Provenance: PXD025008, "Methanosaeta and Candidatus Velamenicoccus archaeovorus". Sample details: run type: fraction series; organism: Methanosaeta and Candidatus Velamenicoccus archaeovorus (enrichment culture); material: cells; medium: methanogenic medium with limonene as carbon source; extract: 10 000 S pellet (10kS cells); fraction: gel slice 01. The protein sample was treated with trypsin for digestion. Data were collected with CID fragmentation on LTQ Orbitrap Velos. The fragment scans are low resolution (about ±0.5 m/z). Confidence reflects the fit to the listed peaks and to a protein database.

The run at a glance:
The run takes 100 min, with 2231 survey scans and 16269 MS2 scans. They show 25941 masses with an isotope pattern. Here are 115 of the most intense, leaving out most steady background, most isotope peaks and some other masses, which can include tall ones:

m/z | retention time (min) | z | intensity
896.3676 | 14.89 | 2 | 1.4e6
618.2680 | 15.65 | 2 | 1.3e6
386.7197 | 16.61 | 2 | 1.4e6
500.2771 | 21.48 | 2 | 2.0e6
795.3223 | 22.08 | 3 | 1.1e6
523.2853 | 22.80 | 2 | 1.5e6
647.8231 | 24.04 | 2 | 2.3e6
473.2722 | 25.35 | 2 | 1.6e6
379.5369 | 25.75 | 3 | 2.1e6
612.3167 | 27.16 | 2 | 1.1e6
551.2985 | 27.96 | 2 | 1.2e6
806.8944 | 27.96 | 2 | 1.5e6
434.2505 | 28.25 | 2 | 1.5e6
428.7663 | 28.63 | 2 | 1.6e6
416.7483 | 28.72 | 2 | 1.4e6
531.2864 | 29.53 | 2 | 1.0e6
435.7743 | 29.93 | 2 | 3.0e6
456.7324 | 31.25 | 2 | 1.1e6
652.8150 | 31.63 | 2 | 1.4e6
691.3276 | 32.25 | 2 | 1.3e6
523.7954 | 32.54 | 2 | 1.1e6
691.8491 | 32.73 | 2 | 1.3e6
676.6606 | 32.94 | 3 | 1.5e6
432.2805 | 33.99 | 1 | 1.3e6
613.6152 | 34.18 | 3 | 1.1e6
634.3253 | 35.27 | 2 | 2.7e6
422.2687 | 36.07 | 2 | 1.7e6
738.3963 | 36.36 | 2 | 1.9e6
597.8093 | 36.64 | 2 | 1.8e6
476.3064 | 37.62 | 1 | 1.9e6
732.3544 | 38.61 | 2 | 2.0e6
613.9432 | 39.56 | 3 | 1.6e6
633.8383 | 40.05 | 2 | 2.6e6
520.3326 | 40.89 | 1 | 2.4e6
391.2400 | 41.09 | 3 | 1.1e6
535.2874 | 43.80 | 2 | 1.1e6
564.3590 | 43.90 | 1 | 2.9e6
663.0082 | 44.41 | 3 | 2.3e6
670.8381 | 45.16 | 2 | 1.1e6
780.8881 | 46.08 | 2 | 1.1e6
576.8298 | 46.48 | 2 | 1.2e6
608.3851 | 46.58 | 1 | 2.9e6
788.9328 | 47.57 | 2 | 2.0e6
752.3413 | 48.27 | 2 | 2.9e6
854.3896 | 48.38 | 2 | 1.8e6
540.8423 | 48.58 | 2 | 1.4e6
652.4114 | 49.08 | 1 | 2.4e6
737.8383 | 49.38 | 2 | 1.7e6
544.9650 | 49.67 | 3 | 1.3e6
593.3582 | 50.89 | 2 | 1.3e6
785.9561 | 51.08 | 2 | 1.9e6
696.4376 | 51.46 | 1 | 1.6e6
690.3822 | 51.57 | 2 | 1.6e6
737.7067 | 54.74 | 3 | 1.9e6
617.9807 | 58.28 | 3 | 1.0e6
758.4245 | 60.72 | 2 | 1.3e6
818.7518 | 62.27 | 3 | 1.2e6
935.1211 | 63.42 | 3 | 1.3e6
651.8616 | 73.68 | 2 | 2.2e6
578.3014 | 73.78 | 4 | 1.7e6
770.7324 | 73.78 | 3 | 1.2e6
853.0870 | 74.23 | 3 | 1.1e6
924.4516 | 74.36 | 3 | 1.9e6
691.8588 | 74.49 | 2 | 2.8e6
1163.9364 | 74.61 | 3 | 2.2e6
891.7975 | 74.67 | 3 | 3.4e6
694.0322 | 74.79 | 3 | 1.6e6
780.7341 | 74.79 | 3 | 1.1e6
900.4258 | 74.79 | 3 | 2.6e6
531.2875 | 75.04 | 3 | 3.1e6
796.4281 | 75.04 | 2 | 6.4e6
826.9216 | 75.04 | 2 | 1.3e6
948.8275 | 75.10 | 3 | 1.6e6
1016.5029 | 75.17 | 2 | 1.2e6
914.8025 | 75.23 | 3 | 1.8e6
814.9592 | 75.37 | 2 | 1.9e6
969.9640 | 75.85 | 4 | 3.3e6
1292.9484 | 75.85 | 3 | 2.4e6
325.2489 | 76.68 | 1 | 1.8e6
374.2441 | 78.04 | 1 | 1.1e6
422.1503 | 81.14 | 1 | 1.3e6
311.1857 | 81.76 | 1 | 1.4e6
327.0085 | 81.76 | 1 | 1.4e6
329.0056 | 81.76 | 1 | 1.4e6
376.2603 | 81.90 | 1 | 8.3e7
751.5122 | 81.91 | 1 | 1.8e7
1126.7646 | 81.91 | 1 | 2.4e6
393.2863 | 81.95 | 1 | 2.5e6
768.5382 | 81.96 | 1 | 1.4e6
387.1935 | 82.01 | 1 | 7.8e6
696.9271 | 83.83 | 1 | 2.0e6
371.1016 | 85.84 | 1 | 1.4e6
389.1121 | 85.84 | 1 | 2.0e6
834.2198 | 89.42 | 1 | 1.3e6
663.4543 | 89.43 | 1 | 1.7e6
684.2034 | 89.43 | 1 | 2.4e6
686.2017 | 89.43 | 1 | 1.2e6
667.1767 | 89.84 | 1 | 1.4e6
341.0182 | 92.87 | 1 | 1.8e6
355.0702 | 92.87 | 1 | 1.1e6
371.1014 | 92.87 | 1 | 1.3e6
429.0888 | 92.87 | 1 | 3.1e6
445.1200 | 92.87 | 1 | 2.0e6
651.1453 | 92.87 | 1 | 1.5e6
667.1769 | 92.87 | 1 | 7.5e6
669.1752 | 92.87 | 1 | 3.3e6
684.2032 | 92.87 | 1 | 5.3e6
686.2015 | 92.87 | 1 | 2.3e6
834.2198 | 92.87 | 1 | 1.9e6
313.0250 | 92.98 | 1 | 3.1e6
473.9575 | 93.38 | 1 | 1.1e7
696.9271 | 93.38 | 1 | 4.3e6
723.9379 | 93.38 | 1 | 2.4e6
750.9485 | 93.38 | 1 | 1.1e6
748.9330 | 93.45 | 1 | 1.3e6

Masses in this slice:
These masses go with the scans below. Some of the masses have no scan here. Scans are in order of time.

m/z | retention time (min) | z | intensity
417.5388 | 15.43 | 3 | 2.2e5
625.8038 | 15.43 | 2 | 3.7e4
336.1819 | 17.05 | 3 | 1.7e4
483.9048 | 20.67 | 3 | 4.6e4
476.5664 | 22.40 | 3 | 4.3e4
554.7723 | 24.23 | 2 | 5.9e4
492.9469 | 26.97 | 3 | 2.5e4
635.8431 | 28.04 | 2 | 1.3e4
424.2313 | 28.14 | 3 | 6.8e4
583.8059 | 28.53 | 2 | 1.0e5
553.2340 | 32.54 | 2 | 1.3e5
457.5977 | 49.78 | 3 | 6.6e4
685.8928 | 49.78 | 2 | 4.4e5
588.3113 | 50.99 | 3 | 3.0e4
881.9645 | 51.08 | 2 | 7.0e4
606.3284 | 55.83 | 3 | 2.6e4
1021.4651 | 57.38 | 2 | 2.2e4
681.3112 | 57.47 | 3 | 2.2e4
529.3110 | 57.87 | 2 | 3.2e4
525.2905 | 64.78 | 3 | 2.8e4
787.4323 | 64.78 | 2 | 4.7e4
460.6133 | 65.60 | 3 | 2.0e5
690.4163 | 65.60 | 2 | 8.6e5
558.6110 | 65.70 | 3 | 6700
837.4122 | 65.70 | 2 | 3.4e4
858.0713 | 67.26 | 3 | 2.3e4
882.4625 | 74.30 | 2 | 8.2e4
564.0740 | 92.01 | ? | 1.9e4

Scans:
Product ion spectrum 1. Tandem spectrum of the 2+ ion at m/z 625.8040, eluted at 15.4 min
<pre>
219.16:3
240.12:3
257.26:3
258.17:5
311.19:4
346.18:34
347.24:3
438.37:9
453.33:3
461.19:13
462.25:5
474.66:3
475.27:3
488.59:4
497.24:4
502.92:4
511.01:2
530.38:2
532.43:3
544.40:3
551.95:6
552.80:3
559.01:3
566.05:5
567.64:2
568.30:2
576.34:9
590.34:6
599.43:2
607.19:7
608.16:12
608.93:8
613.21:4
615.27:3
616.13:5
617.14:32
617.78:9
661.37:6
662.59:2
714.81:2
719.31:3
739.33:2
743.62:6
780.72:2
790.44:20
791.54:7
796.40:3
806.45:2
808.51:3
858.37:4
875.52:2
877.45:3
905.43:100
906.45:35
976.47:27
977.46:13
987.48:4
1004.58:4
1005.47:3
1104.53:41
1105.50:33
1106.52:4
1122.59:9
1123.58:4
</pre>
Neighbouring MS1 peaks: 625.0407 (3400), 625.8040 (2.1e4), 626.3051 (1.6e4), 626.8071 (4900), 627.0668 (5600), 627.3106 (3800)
Peak labels: y3 (346.18) | y4 (461.19) | y5 (590.34) | y6 (719.31) | y7 (875.52) | y7²⁺ (438.37) | y8 (1004.58) | y9²⁺ (576.34) | b4 (532.43) | b5 (661.37) | b6 (790.44) | b7 (905.43) | b8 (976.47) | b9 (1104.53) | y2-H2O (257.26) | y2-NH3 (258.17) | y7-NH3 (858.37) | y8-NH3 (987.48) | a2 (219.16) | a7 (877.45) | precursor-H2O²⁺ (617.14) | precursor-NH3²⁺ (617.78) | y4 13C (462.25) | b6 13C (791.54) | b7 13C (906.45) | b8 13C (977.46) | y8 13C (1005.47) | b9 13C (1105.50)
Match: VFEREEDAQK, high

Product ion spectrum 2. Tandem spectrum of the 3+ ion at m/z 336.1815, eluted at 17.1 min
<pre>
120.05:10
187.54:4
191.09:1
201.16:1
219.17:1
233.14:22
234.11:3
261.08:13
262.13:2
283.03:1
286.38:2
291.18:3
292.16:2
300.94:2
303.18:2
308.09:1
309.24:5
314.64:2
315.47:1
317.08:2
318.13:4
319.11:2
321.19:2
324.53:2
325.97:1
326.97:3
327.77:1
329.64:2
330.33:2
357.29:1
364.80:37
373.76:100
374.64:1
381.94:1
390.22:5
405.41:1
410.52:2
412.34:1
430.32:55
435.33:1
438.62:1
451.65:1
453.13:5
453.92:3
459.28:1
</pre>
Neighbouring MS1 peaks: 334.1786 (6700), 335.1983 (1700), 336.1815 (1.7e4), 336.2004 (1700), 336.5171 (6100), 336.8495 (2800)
Peak labels: y2 (303.18) | y5²⁺ (309.24) | y6²⁺ (373.76) | y7²⁺ (430.32) | b2 (261.08) | b3 (390.22) | b5²⁺ (317.08) | y6-H2O²⁺ (364.80) | a2 (233.14) | immonium F (120.05)
Match: FLENEAKR, high

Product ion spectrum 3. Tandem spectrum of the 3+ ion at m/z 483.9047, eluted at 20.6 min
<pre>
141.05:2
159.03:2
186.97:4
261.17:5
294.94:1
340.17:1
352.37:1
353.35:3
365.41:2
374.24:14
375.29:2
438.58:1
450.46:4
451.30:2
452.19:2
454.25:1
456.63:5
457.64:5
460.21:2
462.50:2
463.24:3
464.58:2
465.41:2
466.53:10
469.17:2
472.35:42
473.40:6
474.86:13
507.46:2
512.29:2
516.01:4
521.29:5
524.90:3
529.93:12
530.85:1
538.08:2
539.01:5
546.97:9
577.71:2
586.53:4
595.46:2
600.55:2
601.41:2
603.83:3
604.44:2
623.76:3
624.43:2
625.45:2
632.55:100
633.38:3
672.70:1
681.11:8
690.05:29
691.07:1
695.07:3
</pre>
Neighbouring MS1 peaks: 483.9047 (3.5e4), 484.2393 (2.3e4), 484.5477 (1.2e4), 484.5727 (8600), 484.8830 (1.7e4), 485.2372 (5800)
Peak labels: y3 (261.17) | y4 (374.24) | y10²⁺ (546.97) | y11²⁺ (603.83) | y12²⁺ (632.55) | y13²⁺ (690.05) | b10-H2O²⁺ (529.93) | y4 13C (375.29)
Match: ADGNESM[Oxidation]KNLLGGK, high

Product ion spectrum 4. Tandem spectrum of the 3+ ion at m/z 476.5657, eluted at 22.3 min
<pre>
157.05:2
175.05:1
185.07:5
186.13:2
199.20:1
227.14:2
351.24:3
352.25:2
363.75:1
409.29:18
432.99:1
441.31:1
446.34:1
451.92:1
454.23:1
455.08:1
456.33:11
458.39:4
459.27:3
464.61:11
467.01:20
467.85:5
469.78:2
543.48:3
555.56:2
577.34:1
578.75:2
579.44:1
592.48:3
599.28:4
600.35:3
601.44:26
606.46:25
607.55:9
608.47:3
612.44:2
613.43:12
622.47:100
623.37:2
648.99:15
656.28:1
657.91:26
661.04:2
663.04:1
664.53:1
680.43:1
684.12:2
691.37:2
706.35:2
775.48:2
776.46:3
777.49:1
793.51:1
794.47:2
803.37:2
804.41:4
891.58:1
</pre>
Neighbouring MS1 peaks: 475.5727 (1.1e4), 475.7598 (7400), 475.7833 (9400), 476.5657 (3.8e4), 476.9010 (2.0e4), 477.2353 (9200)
Peak labels: y8²⁺ (543.48) | y9²⁺ (578.75) | y10²⁺ (622.47) | y11²⁺ (657.91) | b2 (185.07) | y10-H2O²⁺ (613.43) | y10-H2O³⁺ (409.29) | y11-H2O²⁺ (648.99) | a2 (157.05)
Match: LASATEEEMYRK, fairly high

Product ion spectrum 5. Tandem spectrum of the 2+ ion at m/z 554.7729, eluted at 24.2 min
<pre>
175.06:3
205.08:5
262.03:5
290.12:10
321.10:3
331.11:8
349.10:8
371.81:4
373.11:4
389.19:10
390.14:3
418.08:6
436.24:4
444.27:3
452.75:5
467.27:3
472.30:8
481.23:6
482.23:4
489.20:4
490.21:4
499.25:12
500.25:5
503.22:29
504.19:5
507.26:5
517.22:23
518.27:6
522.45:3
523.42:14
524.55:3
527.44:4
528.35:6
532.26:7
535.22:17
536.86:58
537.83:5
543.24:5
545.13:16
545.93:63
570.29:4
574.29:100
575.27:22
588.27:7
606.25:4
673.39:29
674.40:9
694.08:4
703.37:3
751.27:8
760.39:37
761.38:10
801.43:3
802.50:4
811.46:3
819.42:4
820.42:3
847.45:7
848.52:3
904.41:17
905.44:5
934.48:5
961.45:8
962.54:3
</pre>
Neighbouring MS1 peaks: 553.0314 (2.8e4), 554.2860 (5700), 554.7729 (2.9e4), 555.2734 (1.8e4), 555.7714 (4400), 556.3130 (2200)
Peak labels: y1 (175.06) | y2 (290.12) | y3 (389.19) | y4 (503.22) | y5 (574.29) | y6 (673.39) | y7 (760.39) | y8 (847.45) | y9 (904.41) | y9²⁺ (452.75) | y10 (961.45) | y10²⁺ (481.23) | b2 (205.08) | b3 (262.03) | b4 (349.10) | b5 (436.24) | b6 (535.22) | b7 (606.25) | b9 (819.42) | b10 (934.48) | b4-H2O (331.11) | b5-H2O (418.08) | b6-H2O (517.22) | b7-H2O (588.27) | b8-NH3 (703.37) | b9-H2O (801.43) | a4 (321.10) | a6 (507.26) | precursor-H2O²⁺ (545.93) | y3 13C (390.14) | y4 13C (504.19) | b6-H2O 13C (518.27) | y5 13C (575.27) | y6 13C (674.40) | y7 13C (761.38) | y8 13C (848.52) | y9 13C (905.44) | y10 13C (962.54)
Match: FGGSSVANVDR, high

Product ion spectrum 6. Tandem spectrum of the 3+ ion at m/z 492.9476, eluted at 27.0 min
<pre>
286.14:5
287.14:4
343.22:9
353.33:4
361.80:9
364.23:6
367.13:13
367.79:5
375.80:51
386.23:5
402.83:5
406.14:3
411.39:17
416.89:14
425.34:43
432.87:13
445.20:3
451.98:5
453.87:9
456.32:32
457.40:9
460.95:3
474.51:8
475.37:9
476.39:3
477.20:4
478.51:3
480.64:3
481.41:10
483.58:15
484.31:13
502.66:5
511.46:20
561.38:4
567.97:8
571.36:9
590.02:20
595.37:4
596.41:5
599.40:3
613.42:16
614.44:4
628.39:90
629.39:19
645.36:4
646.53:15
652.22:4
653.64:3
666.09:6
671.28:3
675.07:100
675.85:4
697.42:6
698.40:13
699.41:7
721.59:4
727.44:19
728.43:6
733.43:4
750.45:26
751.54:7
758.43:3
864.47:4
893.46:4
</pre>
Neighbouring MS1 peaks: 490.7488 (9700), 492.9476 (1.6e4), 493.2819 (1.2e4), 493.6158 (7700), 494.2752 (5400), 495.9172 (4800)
Peak labels: y3 (343.22) | y4 (456.32) | y5 (571.36) | y6 (628.39) | y7 (727.44) | y7²⁺ (364.23) | y8 (864.47) | y8²⁺ (432.87) | y11²⁺ (590.02) | y12²⁺ (646.53) | y13²⁺ (675.07) | b4 (386.23) | b6 (613.42) | b7 (750.45) | b7²⁺ (375.80) | b8²⁺ (425.34) | b9²⁺ (453.87) | b10²⁺ (511.46) | b11²⁺ (567.97) | b12³⁺ (411.39) | b6-H2O (595.37) | b6-NH3 (596.41) | y4 13C (457.40) | b6 13C (614.44) | y6 13C (629.39) | y7 13C (728.43) | b7 13C (751.54)
Match: KGISVQHVGDLPAR, high

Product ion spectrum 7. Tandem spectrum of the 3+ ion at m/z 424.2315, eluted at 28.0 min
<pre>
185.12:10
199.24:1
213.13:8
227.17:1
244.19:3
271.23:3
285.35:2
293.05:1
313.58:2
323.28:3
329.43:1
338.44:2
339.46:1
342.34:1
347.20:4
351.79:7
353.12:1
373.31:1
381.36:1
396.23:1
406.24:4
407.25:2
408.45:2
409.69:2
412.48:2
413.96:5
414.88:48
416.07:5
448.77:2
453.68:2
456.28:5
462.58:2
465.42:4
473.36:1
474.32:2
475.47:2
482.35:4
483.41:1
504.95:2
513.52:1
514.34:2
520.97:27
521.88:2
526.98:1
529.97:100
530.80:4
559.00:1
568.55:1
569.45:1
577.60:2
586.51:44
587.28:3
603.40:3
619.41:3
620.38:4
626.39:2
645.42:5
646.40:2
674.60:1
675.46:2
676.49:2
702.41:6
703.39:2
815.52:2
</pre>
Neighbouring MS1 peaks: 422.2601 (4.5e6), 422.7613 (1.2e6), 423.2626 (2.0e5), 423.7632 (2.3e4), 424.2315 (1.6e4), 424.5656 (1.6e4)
Peak labels: y2 (244.19) | y4 (482.35) | y5 (645.42) | y5²⁺ (323.28) | y6 (702.41) | y6²⁺ (351.79) | y9²⁺ (529.97) | y10²⁺ (586.51) | b2 (213.13) | b4 (456.28) | b6 (626.39) | b9²⁺ (514.34) | y9-H2O²⁺ (520.97) | a2 (185.12) | y4 13C (483.41) | y5 13C (646.40) | y6 13C (703.39)
Match: VLENIGYTHPK, high

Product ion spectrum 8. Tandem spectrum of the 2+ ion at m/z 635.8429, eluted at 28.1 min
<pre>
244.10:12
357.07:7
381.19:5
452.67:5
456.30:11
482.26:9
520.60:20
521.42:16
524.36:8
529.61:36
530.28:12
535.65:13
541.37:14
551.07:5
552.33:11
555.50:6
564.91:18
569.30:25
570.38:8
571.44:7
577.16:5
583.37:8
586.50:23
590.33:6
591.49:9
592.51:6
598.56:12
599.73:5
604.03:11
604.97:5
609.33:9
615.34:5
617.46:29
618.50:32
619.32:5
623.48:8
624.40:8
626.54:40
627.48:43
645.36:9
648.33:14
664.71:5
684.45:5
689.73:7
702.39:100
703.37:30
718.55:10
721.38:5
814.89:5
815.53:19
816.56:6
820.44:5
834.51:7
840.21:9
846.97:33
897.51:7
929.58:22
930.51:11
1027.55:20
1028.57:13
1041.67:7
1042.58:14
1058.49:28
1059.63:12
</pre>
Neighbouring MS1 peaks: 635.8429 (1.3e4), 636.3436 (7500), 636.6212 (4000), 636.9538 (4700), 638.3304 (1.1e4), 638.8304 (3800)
Same neutral mass as scan 7, at another charge and at about the same time. Recurring here: that scan's b4, y2, y4, y5, y6, y9²⁺ and y10²⁺.
Peak labels: y2 (244.10) | y3 (381.19) | y4 (482.26) | y5 (645.36) | y6 (702.39) | y7 (815.53) | y8 (929.58) | y9 (1058.49) | y9²⁺ (529.61) | y10²⁺ (586.50) | b4 (456.30) | b5 (569.30) | b9 (1027.55) | y6-H2O (684.45) | y9-NH3 (1041.67) | b5-NH3 (552.33) | b6-NH3 (609.33) | b5 13C (570.38) | y6 13C (703.37) | y7 13C (816.56) | y8 13C (930.51) | b9 13C (1028.57) | y9 13C (1059.63)
Match: VLENIGYTHPK, high

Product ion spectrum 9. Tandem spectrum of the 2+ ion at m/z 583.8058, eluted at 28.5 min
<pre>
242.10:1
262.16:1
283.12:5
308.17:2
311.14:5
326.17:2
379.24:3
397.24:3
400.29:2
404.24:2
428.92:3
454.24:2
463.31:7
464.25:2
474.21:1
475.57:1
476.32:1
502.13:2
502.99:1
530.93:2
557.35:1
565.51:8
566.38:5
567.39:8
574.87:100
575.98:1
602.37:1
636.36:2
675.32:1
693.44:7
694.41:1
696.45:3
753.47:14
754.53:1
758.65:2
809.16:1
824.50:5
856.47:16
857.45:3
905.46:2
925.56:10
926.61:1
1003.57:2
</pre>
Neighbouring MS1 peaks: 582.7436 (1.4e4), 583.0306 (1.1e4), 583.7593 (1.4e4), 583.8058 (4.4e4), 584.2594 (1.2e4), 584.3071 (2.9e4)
Peak labels: y5 (567.39) | y6 (696.45) | y7 (753.47) | y8 (824.50) | y9 (925.56) | y9²⁺ (463.31) | b3-NH3 (326.17) | b4-NH3 (397.24) | b10-NH3 (1003.57) | precursor-H2O²⁺ (574.87) | y7 13C (754.53) | y9 13C (926.61)
Match: QITAGEYSGIK, high

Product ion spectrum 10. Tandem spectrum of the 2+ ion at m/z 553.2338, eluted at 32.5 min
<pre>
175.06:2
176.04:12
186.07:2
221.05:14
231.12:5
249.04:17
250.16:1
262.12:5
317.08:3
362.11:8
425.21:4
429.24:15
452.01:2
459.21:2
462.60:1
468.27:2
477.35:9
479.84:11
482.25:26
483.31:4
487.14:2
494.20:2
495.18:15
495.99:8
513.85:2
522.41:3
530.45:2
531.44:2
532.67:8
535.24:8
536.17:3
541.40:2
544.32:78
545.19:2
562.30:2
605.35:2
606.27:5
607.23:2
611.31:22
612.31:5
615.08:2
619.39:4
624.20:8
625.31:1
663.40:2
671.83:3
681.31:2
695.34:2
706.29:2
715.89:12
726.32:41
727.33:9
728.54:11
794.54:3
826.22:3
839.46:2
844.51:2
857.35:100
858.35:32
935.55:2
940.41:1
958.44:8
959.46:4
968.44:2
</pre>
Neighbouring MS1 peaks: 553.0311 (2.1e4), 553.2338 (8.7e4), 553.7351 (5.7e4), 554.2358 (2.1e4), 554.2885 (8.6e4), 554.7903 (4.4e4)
Peak labels: y2 (262.12) | y3 (425.21) | y4 (482.25) | y5 (611.31) | y6 (726.32) | y7 (857.35) | y7²⁺ (429.24) | y8 (958.44) | y8²⁺ (479.84) | b2 (249.04) | b4 (495.18) | b5 (624.20) | y7-H2O (839.46) | b2-H2O (231.12) | b3-H2O (362.11) | b5-H2O (606.27) | b7-H2O (826.22) | a2 (221.05) | precursor-H2O²⁺ (544.32) | y4 13C (483.31) | b5-H2O 13C (607.23) | y5 13C (612.31) | b5 13C (625.31) | y6 13C (727.33) | y7 13C (858.35) | y8 13C (959.46)
Match: FTMDEGYSR, high

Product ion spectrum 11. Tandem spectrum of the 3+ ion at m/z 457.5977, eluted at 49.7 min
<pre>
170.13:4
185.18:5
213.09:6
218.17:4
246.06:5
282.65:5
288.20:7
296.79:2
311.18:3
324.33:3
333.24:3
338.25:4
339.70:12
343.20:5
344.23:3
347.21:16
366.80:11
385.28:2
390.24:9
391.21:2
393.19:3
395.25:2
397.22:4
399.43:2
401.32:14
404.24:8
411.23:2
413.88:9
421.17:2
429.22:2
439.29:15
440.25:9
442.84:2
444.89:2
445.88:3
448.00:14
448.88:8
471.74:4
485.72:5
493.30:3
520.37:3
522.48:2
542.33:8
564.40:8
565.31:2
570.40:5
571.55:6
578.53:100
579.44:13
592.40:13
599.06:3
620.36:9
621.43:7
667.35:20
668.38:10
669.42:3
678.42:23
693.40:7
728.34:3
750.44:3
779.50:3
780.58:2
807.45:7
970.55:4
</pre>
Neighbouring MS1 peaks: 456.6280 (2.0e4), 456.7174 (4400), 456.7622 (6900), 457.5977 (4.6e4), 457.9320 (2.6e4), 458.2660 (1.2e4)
Peak labels: y2 (288.20) | y3 (401.32) | y4 (564.40) | y5²⁺ (311.18) | y6 (678.42) | y6²⁺ (339.70) | y7 (779.50) | y7²⁺ (390.24) | b5 (493.30) | b6 (592.40) | b6²⁺ (296.79) | b7 (693.40) | b7²⁺ (347.21) | b8 (750.44) | b9 (807.45) | b9²⁺ (404.24) | b10 (970.55) | b11²⁺ (542.33) | y12-H2O²⁺ (620.36) | b8-H2O²⁺ (366.80) | y4 13C (565.31) | y7 13C (780.58)
Match: IPAPNVTGGYLLR, high

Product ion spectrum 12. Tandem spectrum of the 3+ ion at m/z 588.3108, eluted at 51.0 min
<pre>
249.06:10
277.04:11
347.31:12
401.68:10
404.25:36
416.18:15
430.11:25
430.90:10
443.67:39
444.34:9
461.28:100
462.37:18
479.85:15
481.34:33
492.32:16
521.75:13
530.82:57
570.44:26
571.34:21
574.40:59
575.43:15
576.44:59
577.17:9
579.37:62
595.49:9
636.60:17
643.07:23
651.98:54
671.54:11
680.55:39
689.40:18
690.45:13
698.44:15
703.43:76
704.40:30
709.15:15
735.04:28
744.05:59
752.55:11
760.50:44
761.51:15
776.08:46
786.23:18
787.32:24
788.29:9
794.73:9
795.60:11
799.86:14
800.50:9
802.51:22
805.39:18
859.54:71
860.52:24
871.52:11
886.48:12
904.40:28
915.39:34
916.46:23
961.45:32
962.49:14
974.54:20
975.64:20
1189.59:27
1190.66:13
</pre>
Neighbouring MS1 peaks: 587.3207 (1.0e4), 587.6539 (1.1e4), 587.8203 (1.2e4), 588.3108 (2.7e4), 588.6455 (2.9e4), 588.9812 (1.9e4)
Peak labels: y3 (347.31) | y4 (404.25) | y5 (461.28) | y6 (574.40) | y7 (703.43) | y8 (802.51) | y8²⁺ (401.68) | y9 (859.54) | y9²⁺ (430.11) | y10²⁺ (479.85) | y13²⁺ (636.60) | y15²⁺ (744.05) | b2 (277.04) | b4 (492.32) | b7 (805.39) | b8 (904.40) | b9 (961.45) | b9²⁺ (481.34) | b11 (1189.59) | b11²⁺ (595.49) | b12²⁺ (651.98) | b13²⁺ (680.55) | b14²⁺ (709.15) | b15²⁺ (752.55) | y15-H2O²⁺ (735.04) | b7-H2O (787.32) | b8-H2O (886.48) | b8-H2O²⁺ (443.67) | b12-H2O²⁺ (643.07) | b13-H2O²⁺ (671.54) | y5 13C (462.37) | y6 13C (575.43) | b7-H2O 13C (788.29) | y9 13C (860.52) | b9 13C (962.49) | b11 13C (1190.66)
Match: IYTNPDTVGVELGGSLK, high

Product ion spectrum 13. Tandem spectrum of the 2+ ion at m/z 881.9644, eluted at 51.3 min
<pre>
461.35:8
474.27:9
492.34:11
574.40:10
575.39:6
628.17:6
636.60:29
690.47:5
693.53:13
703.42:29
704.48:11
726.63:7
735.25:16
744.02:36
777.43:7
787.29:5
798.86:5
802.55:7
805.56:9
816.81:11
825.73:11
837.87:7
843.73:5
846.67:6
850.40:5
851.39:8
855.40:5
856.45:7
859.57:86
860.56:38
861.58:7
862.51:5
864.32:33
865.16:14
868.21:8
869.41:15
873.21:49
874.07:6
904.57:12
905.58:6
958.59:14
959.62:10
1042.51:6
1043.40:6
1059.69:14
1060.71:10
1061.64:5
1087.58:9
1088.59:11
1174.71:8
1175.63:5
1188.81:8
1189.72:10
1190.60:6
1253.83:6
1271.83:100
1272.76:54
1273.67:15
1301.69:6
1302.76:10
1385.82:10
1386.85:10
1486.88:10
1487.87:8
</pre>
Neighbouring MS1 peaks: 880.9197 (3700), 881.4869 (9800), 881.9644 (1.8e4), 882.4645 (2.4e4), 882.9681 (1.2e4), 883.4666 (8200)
Same neutral mass as scan 12, at another charge and at about the same time. Recurring here: scan 12's b11, y5, y6, y7, y8, y9, y13²⁺ and y15²⁺.
Peak labels: y5 (461.35) | y6 (574.40) | y7 (703.42) | y8 (802.55) | y9 (859.57) | y10 (958.59) | y11 (1059.69) | y12 (1174.71) | y13 (1271.83) | y13²⁺ (636.60) | y14 (1385.82) | y14²⁺ (693.53) | y15 (1486.88) | y15²⁺ (744.02) | y16²⁺ (825.73) | b4 (492.34) | b7 (805.56) | b8 (904.57) | b11 (1189.72) | b12 (1302.76) | y13-H2O (1253.83) | b4-H2O (474.27) | b10-H2O (1042.51) | a7 (777.43) | precursor-H2O²⁺ (873.21) | y9 13C (860.56) | b8 13C (905.58) | y10 13C (959.62) | y12 13C (1175.63) | b11 13C (1190.60) | y13 13C (1272.76) | y14 13C (1386.85) | y15 13C (1487.87)
Match: IYTNPDTVGVELGGSLK, high

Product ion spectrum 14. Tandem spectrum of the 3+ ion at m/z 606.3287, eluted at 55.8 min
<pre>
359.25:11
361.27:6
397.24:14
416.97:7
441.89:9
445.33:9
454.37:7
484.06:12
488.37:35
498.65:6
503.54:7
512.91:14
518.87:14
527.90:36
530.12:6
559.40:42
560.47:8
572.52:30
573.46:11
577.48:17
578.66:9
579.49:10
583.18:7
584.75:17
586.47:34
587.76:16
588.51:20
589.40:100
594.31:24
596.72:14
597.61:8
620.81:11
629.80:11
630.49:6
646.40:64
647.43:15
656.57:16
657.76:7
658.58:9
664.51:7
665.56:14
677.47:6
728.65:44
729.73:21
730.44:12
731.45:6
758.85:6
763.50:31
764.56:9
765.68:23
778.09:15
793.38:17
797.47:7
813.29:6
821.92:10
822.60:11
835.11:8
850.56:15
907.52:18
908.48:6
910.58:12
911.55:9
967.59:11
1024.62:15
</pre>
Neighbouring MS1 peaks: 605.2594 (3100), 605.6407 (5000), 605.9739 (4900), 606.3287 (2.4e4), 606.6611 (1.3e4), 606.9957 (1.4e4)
Peak labels: y4 (559.40) | y5 (656.57) | y7 (907.52) | y7²⁺ (454.37) | y9²⁺ (577.48) | b6 (664.51) | b8 (910.58) | b9 (1024.62) | b9²⁺ (512.91) | b11²⁺ (629.80) | b13²⁺ (765.68) | b14²⁺ (821.92) | b5-H2O (589.40) | b6-H2O (646.40) | b10-H2O²⁺ (572.52) | y6²⁺ or b7-H2O²⁺ (397.24) | y6 or b7-H2O (793.38) | y4 13C (560.47) | b6-H2O 13C (647.43) | y5 13C (657.76) | y7 13C (908.48) | b8 13C (911.55)
Match: GWLLHGFVNHPDRLR, medium

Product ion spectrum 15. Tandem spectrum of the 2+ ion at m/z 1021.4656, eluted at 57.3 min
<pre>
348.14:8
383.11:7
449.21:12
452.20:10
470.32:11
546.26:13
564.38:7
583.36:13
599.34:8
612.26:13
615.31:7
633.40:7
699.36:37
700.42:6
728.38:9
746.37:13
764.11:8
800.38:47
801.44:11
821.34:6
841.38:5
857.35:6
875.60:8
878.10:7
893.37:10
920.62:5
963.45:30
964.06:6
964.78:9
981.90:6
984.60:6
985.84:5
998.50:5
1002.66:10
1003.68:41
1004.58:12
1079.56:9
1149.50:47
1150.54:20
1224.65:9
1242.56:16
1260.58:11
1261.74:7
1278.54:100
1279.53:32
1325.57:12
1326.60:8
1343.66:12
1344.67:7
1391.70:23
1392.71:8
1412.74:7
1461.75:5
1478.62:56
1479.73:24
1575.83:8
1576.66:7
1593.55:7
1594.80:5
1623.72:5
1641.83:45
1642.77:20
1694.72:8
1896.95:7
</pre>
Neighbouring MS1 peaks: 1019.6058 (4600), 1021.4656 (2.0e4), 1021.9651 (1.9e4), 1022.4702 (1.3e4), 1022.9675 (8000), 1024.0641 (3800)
Peak labels: y3 (348.14) | y4 (449.21) | y5 (612.26) | y6 (699.36) | y7 (800.38) | y8 (963.45) | y10 (1149.50) | y11 (1278.54) | y12 (1391.70) | y13 (1478.62) | y14 (1641.83) | y14²⁺ (821.34) | y15²⁺ (878.10) | b5 (564.38) | b8 (893.37) | b10 (1079.56) | b11 (1242.56) | b12 (1343.66) | b15 (1694.72) | y11-H2O (1260.58) | y13-NH3 (1461.75) | y14-H2O (1623.72) | b4-H2O (383.11) | b5-H2O (546.26) | b6-H2O (633.40) | b7-H2O (746.37) | b11-H2O (1224.65) | b12-H2O (1325.57) | b13-H2O (1412.74) | b14-H2O (1575.83) | y6 13C (700.42) | y7 13C (801.44) | y10 13C (1150.54) | y11-H2O 13C (1261.74) | y11 13C (1279.53) | b12 13C (1344.67) | y12 13C (1392.71) | y13 13C (1479.73) | b14-H2O 13C (1576.66) | y14 13C (1642.77)
Match: ESAIYSIEEGYTSYTSNK, high

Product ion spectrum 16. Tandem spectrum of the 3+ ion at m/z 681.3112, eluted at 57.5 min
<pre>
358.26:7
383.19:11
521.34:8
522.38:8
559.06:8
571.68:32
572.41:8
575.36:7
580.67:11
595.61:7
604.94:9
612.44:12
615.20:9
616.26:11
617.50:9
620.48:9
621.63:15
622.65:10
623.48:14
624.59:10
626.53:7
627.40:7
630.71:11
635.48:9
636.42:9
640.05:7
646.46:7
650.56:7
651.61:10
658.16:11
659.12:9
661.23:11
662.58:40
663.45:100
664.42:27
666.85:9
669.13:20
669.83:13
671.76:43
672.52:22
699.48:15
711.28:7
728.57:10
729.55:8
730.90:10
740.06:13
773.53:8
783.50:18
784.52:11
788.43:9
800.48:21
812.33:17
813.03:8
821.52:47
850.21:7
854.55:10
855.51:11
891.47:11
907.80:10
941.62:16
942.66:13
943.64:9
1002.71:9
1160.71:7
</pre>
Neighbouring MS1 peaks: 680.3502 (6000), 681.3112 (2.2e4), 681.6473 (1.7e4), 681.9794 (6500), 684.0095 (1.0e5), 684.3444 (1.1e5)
Same neutral mass as scan 15, at another charge and at about the same time. The peaks in common include that scan's y5, y6, y7 and y14²⁺.
Peak labels: y5 (612.44) | y6 (699.48) | y7 (800.48) | y10²⁺ (575.36) | y11²⁺ (640.05) | y13²⁺ (740.06) | y14²⁺ (821.52) | b16²⁺ (891.47) | y7-NH3 (783.50) | b12-H2O²⁺ (663.45) | y7-NH3 13C (784.52)
Match: ESAIYSIEEGYTSYTSNK, fairly high

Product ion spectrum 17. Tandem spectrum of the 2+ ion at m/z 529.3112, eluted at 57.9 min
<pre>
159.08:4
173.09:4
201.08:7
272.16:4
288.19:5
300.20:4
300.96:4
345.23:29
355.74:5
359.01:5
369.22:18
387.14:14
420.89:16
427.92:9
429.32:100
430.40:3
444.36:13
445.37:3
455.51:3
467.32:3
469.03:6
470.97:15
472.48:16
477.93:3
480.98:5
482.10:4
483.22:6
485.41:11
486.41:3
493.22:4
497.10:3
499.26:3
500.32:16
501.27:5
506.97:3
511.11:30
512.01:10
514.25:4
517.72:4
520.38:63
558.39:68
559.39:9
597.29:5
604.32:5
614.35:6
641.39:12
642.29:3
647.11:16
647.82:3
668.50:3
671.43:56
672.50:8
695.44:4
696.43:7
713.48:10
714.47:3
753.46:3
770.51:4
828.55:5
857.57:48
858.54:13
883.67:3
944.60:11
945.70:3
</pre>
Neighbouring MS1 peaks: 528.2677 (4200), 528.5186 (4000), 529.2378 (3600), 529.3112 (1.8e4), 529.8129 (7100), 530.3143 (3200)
Peak labels: y2 (288.19) | y3 (345.23) | y4 (444.36) | y5 (558.39) | y6 (671.43) | y7 (857.57) | y7²⁺ (429.32) | y8 (944.60) | b2 (201.08) | b3 (387.14) | b4 (500.32) | b5 (614.35) | b6 (713.48) | b7 (770.51) | b8 (883.67) | b3-H2O (369.22) | b5-NH3 (597.29) | b6-H2O (695.44) | b6-NH3 (696.43) | b7-NH3 (753.46) | a2 (173.09) | precursor-H2O²⁺ (520.38) | immonium W (159.08) | y4 13C (445.37) | b4 13C (501.27) | y5 13C (559.39) | y6 13C (672.50) | b6 13C (714.47) | y7 13C (858.54) | y8 13C (945.70)
Match: LSWINVGLR, high

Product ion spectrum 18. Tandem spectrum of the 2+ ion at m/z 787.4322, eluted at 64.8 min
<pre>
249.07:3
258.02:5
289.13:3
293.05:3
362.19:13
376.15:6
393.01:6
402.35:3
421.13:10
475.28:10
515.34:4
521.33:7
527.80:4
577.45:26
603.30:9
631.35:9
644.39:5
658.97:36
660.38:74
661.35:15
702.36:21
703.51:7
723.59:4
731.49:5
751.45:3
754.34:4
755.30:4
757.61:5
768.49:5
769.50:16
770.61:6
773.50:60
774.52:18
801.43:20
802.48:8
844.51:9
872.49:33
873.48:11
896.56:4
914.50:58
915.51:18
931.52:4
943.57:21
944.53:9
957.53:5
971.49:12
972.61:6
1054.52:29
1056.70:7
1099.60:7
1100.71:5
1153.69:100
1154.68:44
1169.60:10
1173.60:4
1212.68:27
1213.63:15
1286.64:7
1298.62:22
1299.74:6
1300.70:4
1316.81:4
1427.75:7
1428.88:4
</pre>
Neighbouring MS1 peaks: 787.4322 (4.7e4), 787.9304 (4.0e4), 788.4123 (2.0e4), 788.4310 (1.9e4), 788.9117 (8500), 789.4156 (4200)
Peak labels: y3 (362.19) | y4 (475.28) | y5 (603.30) | y6 (660.38) | y7 (773.50) | y8 (872.49) | y9 (943.57) | y10 (1056.70) | y11 (1153.69) | y11²⁺ (577.45) | y12 (1316.81) | y12²⁺ (658.97) | y13²⁺ (723.59) | b3 (258.02) | b4 (421.13) | b6 (631.35) | b7 (702.36) | b8 (801.43) | b9 (914.50) | b10 (971.49) | b11 (1099.60) | b12 (1212.68) | b9-H2O (896.56) | y6 13C (661.35) | b7 13C (703.51) | y7 13C (774.52) | b8 13C (802.48) | y8 13C (873.48) | b9 13C (915.51) | y9 13C (944.53) | b10 13C (972.61) | b11 13C (1100.71) | y11 13C (1154.68) | b12 13C (1213.63)
Match: GAEYPLAVLGQISQK, high

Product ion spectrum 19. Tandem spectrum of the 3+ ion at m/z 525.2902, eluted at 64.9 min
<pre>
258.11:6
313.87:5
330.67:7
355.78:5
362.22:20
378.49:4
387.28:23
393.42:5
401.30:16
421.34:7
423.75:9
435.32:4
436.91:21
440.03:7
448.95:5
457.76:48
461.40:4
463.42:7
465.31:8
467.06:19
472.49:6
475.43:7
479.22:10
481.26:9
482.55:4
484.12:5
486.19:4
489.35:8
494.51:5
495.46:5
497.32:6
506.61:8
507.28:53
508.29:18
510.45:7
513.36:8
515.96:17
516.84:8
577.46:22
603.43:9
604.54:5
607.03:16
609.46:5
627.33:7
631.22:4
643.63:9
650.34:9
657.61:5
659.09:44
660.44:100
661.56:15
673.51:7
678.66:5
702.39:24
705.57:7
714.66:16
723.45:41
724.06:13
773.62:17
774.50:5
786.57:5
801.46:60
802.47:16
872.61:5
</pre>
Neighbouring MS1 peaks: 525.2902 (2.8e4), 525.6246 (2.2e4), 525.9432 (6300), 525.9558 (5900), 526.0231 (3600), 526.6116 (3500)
The same neutral mass as scan 18, in a different charge state and at about the same time. Shared peaks include scan 18's y4, y5, y6, y7, y8, y11²⁺, y12²⁺ and y13²⁺.
Peak labels: y3 (362.22) | y4 (475.43) | y5 (603.43) | y6 (660.44) | y7 (773.62) | y7²⁺ (387.28) | y8 (872.61) | y8²⁺ (436.91) | y9²⁺ (472.49) | y11²⁺ (577.46) | y12²⁺ (659.09) | y13²⁺ (723.45) | b3 (258.11) | b4 (421.34) | b7 (702.39) | b8 (801.46) | b8²⁺ (401.30) | b9²⁺ (457.76) | b12²⁺ (607.03) | b14²⁺ or y13-H2O²⁺ (714.66) | y6 13C (661.56) | y7 13C (774.50) | b8 13C (802.47)
Match: GAEYPLAVLGQISQK, high

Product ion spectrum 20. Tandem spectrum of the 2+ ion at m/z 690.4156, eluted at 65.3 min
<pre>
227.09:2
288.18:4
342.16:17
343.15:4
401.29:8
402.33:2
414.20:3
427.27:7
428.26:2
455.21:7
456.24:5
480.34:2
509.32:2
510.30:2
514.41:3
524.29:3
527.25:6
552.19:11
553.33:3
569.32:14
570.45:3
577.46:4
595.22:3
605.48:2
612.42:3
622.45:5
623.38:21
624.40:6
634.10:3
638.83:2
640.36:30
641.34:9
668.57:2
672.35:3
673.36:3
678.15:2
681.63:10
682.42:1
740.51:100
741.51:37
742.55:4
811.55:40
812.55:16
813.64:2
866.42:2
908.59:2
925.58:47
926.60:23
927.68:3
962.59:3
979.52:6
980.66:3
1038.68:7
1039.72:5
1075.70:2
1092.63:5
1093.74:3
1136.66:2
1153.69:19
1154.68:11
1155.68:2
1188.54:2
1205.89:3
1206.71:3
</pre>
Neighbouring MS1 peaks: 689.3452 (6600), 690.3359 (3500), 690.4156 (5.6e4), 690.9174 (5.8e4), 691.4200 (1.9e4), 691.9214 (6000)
Peak labels: y2 (288.18) | y3 (401.29) | y4 (514.41) | y6 (740.51) | y7 (811.55) | y8 (925.58) | y9 (1038.68) | y10 (1153.69) | y10²⁺ (577.46) | b2 (227.09) | b3 (342.16) | b4 (455.21) | b5 (569.32) | b6 (640.36) | b8 (866.42) | b9 (979.52) | b10 (1092.63) | y10-NH3 (1136.66) | b5-NH3 (552.19) | b6-H2O (622.45) | b6-NH3 (623.38) | b9-NH3 (962.59) | b10-NH3 (1075.70) | a4 (427.27) | a6 (612.42) | precursor-H2O²⁺ (681.63) | y3 13C (402.33) | b5-NH3 13C (553.33) | b5 13C (570.45) | b6-NH3 13C (624.40) | b6 13C (641.34) | y6 13C (741.51) | y7 13C (812.55) | y8 13C (926.60) | b9 13C (980.66) | y9 13C (1039.72) | b10 13C (1093.74) | y10 13C (1154.68)
Match: LLDLNAPEIIIR, high

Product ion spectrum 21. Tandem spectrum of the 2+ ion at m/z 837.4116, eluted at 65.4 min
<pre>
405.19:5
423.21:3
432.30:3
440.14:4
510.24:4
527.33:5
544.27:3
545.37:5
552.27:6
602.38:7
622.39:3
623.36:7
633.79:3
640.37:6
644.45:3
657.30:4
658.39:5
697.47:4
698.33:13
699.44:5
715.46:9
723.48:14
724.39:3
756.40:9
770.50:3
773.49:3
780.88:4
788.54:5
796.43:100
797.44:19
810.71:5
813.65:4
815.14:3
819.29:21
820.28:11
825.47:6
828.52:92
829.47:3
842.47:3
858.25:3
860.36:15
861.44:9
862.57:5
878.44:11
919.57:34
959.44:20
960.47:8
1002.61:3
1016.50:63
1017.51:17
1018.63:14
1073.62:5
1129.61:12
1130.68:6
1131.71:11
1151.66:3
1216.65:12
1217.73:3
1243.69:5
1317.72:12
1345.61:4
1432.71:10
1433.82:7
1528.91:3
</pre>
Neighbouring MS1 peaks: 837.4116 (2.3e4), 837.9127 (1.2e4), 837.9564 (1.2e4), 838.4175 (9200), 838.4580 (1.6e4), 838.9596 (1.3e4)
Peak labels: y3 (405.19) | y4 (552.27) | y6 (796.43) | y7 (959.44) | y8 (1016.50) | y9 (1129.61) | y10 (1216.65) | y11 (1345.61) | y12 (1432.71) | y13²⁺ (773.49) | b5 (545.37) | b6 (658.39) | b7 (715.46) | b8 (878.44) | b5-H2O (527.33) | b6-H2O (640.37) | b7-H2O (697.47) | b7-NH3 (698.33) | b8-H2O (860.36) | precursor-H2O²⁺ (828.52) | y6 13C (797.44) | y7 13C (960.47) | y8 13C (1017.51) | y9 13C (1130.68) | y10 13C (1217.73) | y12 13C (1433.82)
Match: QLSESLGYPFFTER, high

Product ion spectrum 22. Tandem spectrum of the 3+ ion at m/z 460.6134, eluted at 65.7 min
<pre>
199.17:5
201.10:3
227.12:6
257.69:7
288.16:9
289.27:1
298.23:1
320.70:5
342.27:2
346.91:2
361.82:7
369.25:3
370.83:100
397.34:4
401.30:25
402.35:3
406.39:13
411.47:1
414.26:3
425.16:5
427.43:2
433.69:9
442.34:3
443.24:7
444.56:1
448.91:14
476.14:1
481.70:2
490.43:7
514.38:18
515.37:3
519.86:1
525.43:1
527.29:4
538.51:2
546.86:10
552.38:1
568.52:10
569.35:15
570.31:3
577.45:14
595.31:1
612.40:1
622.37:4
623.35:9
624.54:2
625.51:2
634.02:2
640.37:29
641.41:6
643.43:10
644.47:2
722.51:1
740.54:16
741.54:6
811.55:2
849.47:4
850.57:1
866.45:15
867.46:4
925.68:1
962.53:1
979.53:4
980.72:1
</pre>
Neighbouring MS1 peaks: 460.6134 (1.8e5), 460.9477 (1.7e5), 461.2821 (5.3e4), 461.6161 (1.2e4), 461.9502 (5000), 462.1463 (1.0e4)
Same neutral mass as scan 20, in a different charge state and at about the same time. Recurring here: scan 20's b8, b9, y2, y3, y4, y6, y7 and y10²⁺.
Peak labels: y2 (288.16) | y3 (401.30) | y4 (514.38) | y4²⁺ (257.69) | y5 (643.43) | y6 (740.54) | y6²⁺ (370.83) | y7 (811.55) | y7²⁺ (406.39) | y10²⁺ (577.45) | y11²⁺ (634.02) | b2 (227.12) | b3 (342.27) | b5 (569.35) | b6 (640.37) | b6²⁺ (320.70) | b7²⁺ (369.25) | b8 (866.45) | b8²⁺ (433.69) | b9 (979.53) | b9²⁺ (490.43) | b10²⁺ (546.86) | y6-H2O²⁺ (361.82) | y7-H2O²⁺ (397.34) | y10-H2O²⁺ (568.52) | b6-H2O (622.37) | b6-NH3 (623.35) | b8-NH3 (849.47) | a2 (199.17) | y3 13C (402.35) | y4 13C (515.37) | b5 13C (570.31) | b6-NH3 13C (624.54) | b6 13C (641.41) | y5 13C (644.47) | y6 13C (741.54) | b8-NH3 13C (850.57) | b8 13C (867.46) | b9 13C (980.72)
Match: LLDLNAPEIIIR, high

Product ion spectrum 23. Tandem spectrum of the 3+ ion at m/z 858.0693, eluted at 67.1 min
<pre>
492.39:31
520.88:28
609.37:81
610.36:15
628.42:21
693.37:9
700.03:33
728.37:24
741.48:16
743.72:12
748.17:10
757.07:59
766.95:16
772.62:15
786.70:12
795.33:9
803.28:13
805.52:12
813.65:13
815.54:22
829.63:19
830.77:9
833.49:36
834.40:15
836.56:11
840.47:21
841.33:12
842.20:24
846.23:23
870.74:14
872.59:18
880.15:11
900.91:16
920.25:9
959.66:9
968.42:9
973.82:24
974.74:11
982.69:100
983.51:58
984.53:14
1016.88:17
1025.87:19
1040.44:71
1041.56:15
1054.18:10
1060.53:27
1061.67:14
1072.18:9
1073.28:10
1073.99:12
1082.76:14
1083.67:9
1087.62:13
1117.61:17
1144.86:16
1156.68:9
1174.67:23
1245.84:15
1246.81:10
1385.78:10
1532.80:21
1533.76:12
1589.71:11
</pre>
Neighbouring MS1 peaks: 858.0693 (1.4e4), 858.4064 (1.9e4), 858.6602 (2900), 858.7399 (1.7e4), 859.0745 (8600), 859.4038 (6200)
Peak labels: -
Match: unidentified

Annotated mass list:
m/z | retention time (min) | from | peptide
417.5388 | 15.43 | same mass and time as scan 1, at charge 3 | VFEREEDAQK
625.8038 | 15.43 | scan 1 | VFEREEDAQK
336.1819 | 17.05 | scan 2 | FLENEAKR
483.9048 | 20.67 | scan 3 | ADGNESM[Oxidation]KNLLGGK
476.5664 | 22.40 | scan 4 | LASATEEEMYRK
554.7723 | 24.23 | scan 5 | FGGSSVANVDR
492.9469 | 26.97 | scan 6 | KGISVQHVGDLPAR
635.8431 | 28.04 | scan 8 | VLENIGYTHPK
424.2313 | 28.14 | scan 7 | VLENIGYTHPK
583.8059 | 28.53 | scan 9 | QITAGEYSGIK
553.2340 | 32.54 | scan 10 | FTMDEGYSR
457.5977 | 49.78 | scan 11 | IPAPNVTGGYLLR
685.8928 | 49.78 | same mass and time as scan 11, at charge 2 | IPAPNVTGGYLLR
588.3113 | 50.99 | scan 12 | IYTNPDTVGVELGGSLK
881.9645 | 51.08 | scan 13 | IYTNPDTVGVELGGSLK
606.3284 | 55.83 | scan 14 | GWLLHGFVNHPDRLR (uncertain)
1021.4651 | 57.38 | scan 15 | ESAIYSIEEGYTSYTSNK
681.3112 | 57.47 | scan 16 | ESAIYSIEEGYTSYTSNK
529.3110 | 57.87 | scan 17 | LSWINVGLR
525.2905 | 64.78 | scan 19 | GAEYPLAVLGQISQK
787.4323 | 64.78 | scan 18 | GAEYPLAVLGQISQK
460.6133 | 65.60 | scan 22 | LLDLNAPEIIIR
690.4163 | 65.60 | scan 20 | LLDLNAPEIIIR
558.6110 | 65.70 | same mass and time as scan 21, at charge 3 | QLSESLGYPFFTER
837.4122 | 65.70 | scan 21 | QLSESLGYPFFTER
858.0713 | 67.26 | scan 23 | not assigned
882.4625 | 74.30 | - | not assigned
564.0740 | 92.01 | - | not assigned